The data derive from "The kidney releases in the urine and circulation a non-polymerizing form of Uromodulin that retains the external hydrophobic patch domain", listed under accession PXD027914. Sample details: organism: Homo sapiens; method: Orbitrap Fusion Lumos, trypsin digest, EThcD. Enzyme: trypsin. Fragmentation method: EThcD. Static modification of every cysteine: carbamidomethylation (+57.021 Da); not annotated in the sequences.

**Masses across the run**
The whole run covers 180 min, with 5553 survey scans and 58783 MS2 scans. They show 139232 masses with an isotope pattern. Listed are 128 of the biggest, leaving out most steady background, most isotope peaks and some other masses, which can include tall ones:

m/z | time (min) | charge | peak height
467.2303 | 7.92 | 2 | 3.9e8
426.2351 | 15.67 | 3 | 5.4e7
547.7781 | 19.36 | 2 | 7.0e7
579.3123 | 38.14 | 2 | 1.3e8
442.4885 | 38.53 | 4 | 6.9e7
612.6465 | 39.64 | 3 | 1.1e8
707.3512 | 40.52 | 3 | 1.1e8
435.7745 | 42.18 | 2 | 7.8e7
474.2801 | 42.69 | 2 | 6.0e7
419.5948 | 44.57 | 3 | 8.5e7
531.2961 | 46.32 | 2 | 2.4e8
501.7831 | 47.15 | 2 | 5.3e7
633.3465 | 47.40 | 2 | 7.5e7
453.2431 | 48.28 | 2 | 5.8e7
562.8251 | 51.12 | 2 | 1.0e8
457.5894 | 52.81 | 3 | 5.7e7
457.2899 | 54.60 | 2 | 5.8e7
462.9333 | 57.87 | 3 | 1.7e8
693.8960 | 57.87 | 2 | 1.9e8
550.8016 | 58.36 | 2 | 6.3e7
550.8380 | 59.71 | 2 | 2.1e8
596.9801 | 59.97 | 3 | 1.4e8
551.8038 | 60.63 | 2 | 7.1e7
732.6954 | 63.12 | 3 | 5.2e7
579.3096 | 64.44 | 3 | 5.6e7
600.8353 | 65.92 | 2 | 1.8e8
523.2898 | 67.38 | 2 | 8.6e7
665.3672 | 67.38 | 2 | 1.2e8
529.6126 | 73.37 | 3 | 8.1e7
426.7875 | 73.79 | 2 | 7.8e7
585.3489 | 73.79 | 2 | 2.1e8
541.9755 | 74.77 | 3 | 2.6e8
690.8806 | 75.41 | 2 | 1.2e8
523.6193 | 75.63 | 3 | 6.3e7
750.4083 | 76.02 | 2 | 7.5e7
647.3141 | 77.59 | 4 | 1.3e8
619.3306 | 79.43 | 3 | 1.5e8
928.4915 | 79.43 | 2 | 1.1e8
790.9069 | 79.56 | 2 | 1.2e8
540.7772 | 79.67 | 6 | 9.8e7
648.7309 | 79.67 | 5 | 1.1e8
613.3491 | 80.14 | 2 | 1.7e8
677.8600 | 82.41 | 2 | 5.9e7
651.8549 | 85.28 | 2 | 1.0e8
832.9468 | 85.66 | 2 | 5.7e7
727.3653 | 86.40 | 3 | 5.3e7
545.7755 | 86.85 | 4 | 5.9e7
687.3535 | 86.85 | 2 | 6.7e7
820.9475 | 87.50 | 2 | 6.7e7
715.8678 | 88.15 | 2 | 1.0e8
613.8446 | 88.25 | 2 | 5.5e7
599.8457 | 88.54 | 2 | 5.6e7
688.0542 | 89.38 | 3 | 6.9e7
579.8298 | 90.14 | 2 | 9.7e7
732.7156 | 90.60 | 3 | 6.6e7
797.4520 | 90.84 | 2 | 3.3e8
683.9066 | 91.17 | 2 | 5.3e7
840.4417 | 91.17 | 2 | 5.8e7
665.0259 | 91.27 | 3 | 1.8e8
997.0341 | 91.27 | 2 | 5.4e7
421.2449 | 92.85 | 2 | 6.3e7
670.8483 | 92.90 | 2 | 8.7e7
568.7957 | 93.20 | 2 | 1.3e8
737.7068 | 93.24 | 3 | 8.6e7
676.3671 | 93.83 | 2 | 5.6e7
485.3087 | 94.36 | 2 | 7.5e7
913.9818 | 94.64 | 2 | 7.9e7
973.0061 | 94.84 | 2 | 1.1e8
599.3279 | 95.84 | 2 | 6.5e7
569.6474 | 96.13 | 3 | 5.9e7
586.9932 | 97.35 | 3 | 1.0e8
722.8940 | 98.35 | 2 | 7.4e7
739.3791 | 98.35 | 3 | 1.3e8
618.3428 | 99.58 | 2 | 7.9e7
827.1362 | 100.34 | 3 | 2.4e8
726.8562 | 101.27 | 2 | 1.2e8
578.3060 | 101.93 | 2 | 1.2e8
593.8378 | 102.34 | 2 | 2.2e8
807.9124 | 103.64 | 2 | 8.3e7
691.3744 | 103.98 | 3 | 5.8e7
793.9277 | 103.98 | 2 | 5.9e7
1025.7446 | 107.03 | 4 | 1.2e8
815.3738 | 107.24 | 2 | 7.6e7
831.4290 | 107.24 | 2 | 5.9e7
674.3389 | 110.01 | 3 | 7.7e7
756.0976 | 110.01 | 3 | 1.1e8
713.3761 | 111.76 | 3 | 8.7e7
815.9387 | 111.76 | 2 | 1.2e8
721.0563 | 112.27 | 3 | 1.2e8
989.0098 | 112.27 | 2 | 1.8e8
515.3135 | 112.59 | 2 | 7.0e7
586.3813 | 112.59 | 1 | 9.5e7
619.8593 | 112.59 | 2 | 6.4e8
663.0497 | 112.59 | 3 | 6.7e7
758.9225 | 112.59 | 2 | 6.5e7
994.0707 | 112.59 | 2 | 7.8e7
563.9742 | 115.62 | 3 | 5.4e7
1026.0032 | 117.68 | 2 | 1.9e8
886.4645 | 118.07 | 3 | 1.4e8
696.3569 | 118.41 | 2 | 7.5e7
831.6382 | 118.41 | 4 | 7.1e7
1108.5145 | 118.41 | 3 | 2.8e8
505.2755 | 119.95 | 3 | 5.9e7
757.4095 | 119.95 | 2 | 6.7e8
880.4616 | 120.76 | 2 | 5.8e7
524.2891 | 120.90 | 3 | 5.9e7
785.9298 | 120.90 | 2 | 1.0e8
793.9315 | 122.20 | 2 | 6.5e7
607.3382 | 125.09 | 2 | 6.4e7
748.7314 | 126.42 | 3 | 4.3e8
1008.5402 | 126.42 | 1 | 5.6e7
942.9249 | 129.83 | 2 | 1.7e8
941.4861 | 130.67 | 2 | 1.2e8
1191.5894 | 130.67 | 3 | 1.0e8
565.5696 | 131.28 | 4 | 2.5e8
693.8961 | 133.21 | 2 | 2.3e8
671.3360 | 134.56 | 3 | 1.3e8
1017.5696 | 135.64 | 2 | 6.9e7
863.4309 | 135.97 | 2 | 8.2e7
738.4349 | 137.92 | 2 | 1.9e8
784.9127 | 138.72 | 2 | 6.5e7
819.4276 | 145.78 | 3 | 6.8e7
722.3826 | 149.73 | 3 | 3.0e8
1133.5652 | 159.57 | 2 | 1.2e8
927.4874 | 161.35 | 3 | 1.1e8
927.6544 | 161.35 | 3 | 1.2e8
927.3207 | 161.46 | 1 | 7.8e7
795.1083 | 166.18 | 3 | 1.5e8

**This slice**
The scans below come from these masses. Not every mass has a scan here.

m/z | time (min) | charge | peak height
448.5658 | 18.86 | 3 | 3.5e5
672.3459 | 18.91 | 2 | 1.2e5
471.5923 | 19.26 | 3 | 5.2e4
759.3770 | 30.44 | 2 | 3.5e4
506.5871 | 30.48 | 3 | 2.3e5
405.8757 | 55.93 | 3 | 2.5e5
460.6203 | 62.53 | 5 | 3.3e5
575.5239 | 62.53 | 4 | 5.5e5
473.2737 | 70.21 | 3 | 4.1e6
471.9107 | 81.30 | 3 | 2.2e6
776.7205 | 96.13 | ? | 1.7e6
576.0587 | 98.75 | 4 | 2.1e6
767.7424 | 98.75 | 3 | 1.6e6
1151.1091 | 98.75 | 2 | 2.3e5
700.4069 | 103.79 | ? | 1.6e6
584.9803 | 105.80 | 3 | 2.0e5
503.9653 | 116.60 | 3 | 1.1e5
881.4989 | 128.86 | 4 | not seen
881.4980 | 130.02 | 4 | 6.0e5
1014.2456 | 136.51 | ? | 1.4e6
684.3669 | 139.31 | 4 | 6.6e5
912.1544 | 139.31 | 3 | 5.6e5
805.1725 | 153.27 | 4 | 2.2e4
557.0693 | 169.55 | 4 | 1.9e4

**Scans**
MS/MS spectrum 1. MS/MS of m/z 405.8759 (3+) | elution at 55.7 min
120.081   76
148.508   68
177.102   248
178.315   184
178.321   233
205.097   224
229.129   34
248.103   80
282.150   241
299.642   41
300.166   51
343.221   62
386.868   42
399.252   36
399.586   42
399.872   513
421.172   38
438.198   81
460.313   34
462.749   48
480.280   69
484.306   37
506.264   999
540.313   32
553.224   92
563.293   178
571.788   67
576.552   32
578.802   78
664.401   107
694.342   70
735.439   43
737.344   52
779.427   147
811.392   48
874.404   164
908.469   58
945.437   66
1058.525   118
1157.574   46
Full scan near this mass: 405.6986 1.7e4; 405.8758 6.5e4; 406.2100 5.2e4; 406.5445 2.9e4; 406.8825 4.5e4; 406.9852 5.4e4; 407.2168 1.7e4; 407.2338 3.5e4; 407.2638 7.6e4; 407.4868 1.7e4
Peptide call: GFSEDAIHALR
Match confidence: 0.99
Marked peaks:
mz,ion
462.749,y8 2+
506.264,y9 2+
386.868,y10 3+
343.221,z3
480.280,z4
664.401,z6
779.427,z7
908.469,z8
571.788,z10 2+
205.097,b2
421.172,b4
438.198,c4
553.224,c5
737.344,c7
874.404,c8
945.437,c9
1058.525,c10
177.102,a2
399.872,parent-H2O 3+
120.081,imm(F)

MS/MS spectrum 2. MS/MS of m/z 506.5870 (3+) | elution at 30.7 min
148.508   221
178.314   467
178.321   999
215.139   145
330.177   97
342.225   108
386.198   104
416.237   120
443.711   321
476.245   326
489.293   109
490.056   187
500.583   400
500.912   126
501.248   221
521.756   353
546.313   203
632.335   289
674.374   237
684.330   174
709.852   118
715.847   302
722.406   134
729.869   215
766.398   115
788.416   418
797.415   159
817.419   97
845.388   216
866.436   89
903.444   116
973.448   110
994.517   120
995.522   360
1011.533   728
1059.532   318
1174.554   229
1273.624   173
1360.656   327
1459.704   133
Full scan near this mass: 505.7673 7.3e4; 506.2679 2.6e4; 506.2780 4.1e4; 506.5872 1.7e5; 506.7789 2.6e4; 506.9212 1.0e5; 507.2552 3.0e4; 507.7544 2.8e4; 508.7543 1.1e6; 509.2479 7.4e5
Peptide call: ARPFGQNDGVDVSR
Match confidence: 0.99
Marked peaks:
mz,ion
476.245,y4
632.335,y6
845.388,z8
973.448,z9
715.847,z13 2+
386.198,b7 2+
443.711,b8 2+
521.756,b10 2+
342.225,c3
489.293,c4
546.313,c5
674.374,c6
788.416,c7
903.444,c8
1059.532,c10
1174.554,c11
1273.624,c12
1360.656,c13
500.583,parent-H2O 3+
500.912,parent-NH3 3+
501.248,parent-NH3 3+ M+1

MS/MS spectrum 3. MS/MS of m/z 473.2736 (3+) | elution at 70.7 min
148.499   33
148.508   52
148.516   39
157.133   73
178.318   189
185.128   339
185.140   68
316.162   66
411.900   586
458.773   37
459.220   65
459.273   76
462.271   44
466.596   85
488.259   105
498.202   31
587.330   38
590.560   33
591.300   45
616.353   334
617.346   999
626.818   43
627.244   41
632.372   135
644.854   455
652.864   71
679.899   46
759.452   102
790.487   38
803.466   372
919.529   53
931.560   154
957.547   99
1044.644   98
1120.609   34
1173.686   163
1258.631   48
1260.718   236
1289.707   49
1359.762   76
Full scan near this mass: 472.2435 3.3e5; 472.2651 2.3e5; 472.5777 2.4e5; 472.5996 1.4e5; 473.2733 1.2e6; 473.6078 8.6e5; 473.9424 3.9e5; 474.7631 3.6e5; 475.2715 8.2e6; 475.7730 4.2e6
Peptide call: IAPYLIDKIESR
Match confidence: 0.75
Could also be: IAPYIIDKIESR, 0.25
Marked peaks (best match):
mz,ion
632.372,y5
617.346,y10 2+
411.900,y10 3+
652.864,y11 2+
488.259,z4
616.353,z5
957.547,z8
1120.609,z9
644.854,z11 2+
185.128,b2
462.271,c4
803.466,c7
931.560,c8
1044.644,c9
1173.686,c10
1260.718,c11
1289.707,z11+H
157.133,a2

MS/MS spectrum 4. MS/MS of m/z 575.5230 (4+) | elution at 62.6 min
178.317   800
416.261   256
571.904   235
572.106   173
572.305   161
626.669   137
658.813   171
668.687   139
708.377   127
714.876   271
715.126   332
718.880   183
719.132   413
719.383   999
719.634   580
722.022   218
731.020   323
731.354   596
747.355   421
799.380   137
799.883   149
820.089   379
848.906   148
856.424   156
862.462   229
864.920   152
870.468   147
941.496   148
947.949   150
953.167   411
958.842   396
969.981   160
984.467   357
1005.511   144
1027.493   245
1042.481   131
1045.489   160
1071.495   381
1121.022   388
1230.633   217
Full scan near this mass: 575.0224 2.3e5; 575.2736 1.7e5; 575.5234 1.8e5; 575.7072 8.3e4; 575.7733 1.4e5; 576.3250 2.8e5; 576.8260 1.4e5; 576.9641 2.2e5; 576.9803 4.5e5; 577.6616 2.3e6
Peptide call: NDDLDLRADRDELHDYAPR
Match confidence: 0.90
Marked peaks:
mz,ion
984.467,z8
799.380,z13 2+
969.981,z16 2+
1027.493,z17 2+
1045.489,c9
658.813,c11 2+
1071.495,c18 2+
799.883,z13 2+ M+1

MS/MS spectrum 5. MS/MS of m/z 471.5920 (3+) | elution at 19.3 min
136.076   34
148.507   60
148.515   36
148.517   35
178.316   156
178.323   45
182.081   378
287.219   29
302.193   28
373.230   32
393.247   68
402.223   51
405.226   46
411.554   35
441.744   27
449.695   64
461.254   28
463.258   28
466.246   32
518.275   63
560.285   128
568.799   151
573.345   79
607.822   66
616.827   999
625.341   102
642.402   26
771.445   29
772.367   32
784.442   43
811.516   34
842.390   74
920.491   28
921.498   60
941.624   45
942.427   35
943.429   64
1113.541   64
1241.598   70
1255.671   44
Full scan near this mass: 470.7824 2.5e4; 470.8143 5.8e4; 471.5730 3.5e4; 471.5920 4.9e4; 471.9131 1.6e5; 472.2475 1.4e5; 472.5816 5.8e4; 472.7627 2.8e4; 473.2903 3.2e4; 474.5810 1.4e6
Peptide call: IRQAVGEQLDQR
Match confidence: 0.40
Marked peaks:
mz,ion
772.367,z6
441.744,b8 2+
287.219,c2
642.402,c6
771.445,c7
1255.671,c11

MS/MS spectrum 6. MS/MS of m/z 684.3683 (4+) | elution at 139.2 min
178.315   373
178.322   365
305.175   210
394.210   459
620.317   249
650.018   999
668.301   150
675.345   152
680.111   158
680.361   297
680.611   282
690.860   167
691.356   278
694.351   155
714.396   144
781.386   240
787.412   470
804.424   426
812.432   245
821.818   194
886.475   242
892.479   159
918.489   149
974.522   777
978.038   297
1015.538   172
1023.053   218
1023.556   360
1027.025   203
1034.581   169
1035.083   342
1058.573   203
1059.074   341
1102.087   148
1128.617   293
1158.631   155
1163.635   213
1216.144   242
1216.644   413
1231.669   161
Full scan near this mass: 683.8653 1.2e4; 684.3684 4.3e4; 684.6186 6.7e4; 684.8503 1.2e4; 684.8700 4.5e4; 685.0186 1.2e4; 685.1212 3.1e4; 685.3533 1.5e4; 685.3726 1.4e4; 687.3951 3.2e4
Peptide call: MRDLSALPNLNVALIQTSLAWHDR
Match confidence: 0.90
Marked peaks:
mz,ion
812.432,y14 2+
974.522,y17 2+
650.018,y17 3+
668.301,z5
781.386,z6
1023.053,z18 2+
1058.573,z19 2+
1102.087,z20 2+
1158.631,z21 2+
1216.144,z22 2+
787.412,b7
394.210,b7 2+
305.175,c2
620.317,c5
691.356,c6
1015.538,c9
1128.617,c10
978.038,c18 2+
1034.581,c19 2+
1231.669,c22 2+
680.111,parent-NH3 4+
680.361,parent-NH3 4+ M+1
680.611,parent-NH3 4+ M+2
1023.556,z18 2+ M+1
1035.083,c19 2+ M+1
1059.074,z19 2+ M+1
1216.644,z22 2+ M+1

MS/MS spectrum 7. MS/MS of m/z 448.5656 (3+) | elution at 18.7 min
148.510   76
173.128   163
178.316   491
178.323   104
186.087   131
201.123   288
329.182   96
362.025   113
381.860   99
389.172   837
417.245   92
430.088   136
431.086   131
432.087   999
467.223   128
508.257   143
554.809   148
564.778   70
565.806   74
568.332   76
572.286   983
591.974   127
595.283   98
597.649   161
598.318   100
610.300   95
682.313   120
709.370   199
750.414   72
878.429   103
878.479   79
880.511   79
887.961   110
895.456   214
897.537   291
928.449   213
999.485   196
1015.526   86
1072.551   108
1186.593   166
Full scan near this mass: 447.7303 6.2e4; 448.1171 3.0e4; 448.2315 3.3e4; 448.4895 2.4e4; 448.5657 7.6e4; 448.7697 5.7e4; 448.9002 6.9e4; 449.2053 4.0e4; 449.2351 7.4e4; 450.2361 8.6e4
Peptide call: TVQAFVSQHGNR
Match confidence: 0.99
Marked peaks:
mz,ion
508.257,y9 2+
572.286,y10 2+
381.860,y10 3+
467.223,z4
595.283,z5
682.313,z6
928.449,z8
999.485,z9
201.123,b2
329.182,b3
417.245,c4
750.414,c7
878.479,c8
1072.551,c10
1186.593,c11
173.128,a2

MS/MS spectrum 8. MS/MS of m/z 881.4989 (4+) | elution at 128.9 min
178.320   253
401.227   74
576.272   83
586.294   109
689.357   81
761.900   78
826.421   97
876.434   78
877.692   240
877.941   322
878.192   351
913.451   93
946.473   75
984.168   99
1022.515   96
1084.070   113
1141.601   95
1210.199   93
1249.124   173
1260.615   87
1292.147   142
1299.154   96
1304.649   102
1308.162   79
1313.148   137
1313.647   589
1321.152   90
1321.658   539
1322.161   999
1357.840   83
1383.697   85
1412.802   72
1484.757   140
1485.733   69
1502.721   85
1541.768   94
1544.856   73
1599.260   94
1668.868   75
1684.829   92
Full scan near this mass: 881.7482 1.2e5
Peptide call: NDVLELIQYKPITEQVHERPLLVVPPQINK
Match confidence: 0.60
Marked peaks:
mz,ion
1357.840,z12
1210.199,z21 2+
1544.856,c13
1084.070,c18 2+

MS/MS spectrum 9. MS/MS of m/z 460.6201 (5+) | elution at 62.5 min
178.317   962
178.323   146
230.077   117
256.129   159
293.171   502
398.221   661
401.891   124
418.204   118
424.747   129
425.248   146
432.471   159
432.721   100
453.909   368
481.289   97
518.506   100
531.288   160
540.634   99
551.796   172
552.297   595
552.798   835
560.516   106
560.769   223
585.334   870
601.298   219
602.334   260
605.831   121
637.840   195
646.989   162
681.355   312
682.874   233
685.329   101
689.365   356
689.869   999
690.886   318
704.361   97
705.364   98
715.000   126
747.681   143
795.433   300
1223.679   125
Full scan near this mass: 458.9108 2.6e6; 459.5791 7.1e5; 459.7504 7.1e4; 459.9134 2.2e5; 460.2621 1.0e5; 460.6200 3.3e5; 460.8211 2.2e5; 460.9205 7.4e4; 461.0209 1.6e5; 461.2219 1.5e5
Peptide call: NDDLDLRADRDELHDYAPR
Match confidence: 0.60
Marked peaks:
mz,ion
646.989,z16 3+
685.329,z17 3+
230.077,b2
601.298,c10 2+

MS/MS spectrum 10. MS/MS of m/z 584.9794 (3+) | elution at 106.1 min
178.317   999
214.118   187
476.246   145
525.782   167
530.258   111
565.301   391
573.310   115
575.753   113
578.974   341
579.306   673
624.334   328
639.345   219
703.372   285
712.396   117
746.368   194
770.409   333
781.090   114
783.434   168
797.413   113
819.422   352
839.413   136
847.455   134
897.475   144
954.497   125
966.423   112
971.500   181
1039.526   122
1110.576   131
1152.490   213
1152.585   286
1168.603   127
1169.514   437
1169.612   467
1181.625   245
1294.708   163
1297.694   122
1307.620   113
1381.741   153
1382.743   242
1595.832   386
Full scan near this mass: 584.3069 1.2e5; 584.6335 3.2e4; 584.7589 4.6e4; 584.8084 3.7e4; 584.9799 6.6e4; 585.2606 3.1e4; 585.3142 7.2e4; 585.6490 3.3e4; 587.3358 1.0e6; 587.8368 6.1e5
Peptide call: VNPEALAANGLNLSDVR
Match confidence: 0.99
Marked peaks:
mz,ion
476.246,y4
703.372,y6
565.301,y11 2+
770.409,y15 2+
573.310,z5
971.500,z9
1297.694,z13
819.422,z16 2+
214.118,b2
624.334,b6
712.396,c7
783.434,c8
897.475,c9
954.497,c10
1181.625,c12
1294.708,c13
1381.741,c14
1595.832,c16
578.974,parent-H2O 3+
579.306,parent-NH3 3+
1382.743,c14 M+1

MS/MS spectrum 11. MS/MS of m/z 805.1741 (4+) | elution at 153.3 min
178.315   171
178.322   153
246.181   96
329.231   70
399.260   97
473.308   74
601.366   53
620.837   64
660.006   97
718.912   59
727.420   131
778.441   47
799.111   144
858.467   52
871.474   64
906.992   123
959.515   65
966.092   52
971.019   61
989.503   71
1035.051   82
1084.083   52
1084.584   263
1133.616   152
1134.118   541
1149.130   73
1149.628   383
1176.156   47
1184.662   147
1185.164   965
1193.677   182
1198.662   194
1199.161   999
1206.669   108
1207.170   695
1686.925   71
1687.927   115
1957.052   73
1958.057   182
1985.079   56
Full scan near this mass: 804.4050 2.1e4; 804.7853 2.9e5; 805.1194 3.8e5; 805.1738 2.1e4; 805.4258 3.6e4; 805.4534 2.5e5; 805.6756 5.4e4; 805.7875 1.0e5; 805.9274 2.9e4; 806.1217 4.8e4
Peptide call: ITVVEVEEIVEPGELDPAQIHTPGIYVDR
Match confidence: 0.60
Marked peaks:
mz,ion
989.503,y18 2+
660.006,y18 3+
Looks chimeric with: VLAESGLNIIAATSLTDAAQQVVK, charge 3, m/z 804.79; its peaks: y2 246.181, y4 473.308, y5 601.366, y8 858.467, y9 959.515

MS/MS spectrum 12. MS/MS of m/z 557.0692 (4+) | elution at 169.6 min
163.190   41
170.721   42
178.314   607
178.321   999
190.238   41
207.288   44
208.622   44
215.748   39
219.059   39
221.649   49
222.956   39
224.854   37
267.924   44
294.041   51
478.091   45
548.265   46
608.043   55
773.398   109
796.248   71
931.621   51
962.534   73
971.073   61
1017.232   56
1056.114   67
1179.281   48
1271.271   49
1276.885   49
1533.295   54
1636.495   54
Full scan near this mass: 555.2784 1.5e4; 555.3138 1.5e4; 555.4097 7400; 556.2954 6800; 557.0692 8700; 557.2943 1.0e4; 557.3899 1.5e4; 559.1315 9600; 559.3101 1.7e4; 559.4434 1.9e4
Peptide call: unassigned

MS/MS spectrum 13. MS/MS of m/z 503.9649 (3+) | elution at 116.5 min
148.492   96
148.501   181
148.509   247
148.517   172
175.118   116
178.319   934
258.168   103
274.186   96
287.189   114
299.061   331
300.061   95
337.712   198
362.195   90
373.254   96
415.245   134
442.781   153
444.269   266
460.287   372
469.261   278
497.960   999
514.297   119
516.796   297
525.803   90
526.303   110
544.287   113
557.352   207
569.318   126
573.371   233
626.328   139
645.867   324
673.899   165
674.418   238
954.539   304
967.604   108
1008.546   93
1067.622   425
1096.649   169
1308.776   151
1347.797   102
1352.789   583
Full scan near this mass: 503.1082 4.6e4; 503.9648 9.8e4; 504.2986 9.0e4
Peptide call: FHLEVPLTLSVVR
Match confidence: 0.99
Marked peaks:
mz,ion
175.118,y1
274.186,y2
373.254,y3
460.287,y4
573.371,y5
287.189,y5 2+
674.418,y6
337.712,y6 2+
442.781,y8 2+
258.168,z2
444.269,z4
557.352,z5
967.604,z9
1096.649,z10
673.899,z12 2+
626.328,b5
362.195,b6 2+
469.261,b8 2+
525.803,b9 2+
569.318,b10 2+
415.245,c3
544.287,c4
954.539,c8
1067.622,c9
1352.789,c12
1347.797,z12+H
516.796,b9-H2O 2+
497.960,parent-H2O 3+
526.303,b9 2+ M+1

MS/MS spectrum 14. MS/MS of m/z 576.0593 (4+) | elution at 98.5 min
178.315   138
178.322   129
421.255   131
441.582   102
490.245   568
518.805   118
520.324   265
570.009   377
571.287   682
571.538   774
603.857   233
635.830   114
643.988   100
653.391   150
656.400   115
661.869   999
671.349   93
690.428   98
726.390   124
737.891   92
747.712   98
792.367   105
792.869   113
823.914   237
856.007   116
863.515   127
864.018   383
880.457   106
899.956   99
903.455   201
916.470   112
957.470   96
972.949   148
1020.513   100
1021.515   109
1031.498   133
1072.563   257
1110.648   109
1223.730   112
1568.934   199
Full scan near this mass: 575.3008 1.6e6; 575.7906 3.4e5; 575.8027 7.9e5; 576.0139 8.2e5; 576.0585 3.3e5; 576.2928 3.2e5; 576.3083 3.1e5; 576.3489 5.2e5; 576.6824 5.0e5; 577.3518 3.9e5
Peptide call: GHDVTLNLEPGRPADGLVVWR
Match confidence: 0.90
Marked peaks:
mz,ion
661.869,y12 2+
441.582,y12 3+
726.390,y13 2+
656.400,z5
490.245,b9 2+
737.891,c14 2+
823.914,c16 2+
880.457,c17 2+
1072.563,c20 2+

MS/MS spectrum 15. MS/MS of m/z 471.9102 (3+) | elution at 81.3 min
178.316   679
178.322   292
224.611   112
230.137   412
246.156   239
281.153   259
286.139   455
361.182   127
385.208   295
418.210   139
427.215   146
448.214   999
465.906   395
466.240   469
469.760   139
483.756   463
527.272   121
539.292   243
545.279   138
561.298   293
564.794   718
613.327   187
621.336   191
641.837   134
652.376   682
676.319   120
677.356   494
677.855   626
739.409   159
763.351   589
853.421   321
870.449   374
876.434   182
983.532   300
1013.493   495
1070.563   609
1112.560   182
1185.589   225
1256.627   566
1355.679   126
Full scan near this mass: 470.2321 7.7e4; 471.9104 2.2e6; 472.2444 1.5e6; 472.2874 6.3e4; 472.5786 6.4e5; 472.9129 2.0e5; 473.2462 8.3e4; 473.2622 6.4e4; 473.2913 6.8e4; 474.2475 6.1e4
Peptide call: DGLVHISMLSDAR
Match confidence: 0.99
Marked peaks:
mz,ion
246.156,y2
361.182,y3
448.214,y4
224.611,y4 2+
561.298,y5
281.153,y5 2+
564.794,y10 2+
621.336,y11 2+
230.137,z2
545.279,z5
676.319,z6
763.351,z7
876.434,z8
1013.493,z9
1112.560,z10
613.327,z11 2+
641.837,z12 2+
286.139,b3
385.208,b4
853.421,b8
427.215,b8 2+
483.756,b9 2+
527.272,b10 2+
539.292,c5
652.376,c6
739.409,c7
870.449,c8
983.532,c9
1070.563,c10
1185.589,c11
1256.627,c12
418.210,b8-H2O 2+
465.906,parent-H2O 3+
466.240,parent-H2O 3+ M+1

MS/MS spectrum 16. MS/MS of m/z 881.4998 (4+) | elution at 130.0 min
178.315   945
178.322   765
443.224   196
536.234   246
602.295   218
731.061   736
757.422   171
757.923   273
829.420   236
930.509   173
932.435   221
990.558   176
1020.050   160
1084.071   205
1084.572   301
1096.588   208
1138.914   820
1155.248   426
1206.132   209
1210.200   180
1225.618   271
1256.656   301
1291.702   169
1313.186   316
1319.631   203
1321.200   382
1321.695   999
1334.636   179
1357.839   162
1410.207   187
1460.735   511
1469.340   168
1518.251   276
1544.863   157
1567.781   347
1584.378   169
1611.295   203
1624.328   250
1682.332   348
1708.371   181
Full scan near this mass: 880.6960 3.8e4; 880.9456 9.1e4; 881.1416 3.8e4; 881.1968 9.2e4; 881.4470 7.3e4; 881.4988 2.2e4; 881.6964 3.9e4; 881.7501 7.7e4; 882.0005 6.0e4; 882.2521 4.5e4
Peptide call: NDVLELIQYKPITEQVHERPLLVVPPQINK
Match confidence: 0.60
Marked peaks:
mz,ion
1357.839,z12
990.558,z17 2+
1210.200,z21 2+
1544.863,c13
1084.071,c18 2+
1084.572,c18 2+ M+1

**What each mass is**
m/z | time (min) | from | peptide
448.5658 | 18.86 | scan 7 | TVQAFVSQHGNR
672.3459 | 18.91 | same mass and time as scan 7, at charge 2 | TVQAFVSQHGNR
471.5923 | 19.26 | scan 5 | IRQAVGEQLDQR (only a guess)
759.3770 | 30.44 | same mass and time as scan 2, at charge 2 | ARPFGQNDGVDVSR
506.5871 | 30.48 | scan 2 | ARPFGQNDGVDVSR
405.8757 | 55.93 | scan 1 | GFSEDAIHALR
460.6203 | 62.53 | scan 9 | NDDLDLRADRDELHDYAPR (uncertain)
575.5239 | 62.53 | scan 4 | NDDLDLRADRDELHDYAPR
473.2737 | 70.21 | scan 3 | IAPYLIDKIESR (I or L uncertain)
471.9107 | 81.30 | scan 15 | DGLVHISMLSDAR
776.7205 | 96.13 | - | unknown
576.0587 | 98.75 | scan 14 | GHDVTLNLEPGRPADGLVVWR
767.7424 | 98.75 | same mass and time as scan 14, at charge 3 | GHDVTLNLEPGRPADGLVVWR
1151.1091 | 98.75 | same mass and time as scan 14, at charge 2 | GHDVTLNLEPGRPADGLVVWR
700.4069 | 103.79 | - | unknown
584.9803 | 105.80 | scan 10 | VNPEALAANGLNLSDVR
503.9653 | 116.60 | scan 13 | FHLEVPLTLSVVR
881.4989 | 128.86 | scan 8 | NDVLELIQYKPITEQVHERPLLVVPPQINK (uncertain)
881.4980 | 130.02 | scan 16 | NDVLELIQYKPITEQVHERPLLVVPPQINK (uncertain)
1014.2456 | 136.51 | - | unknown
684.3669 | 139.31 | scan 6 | MRDLSALPNLNVALIQTSLAWHDR
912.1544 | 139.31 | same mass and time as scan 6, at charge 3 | MRDLSALPNLNVALIQTSLAWHDR
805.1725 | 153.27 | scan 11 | ITVVEVEEIVEPGELDPAQIHTPGIYVDR (uncertain)
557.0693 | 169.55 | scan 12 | unknown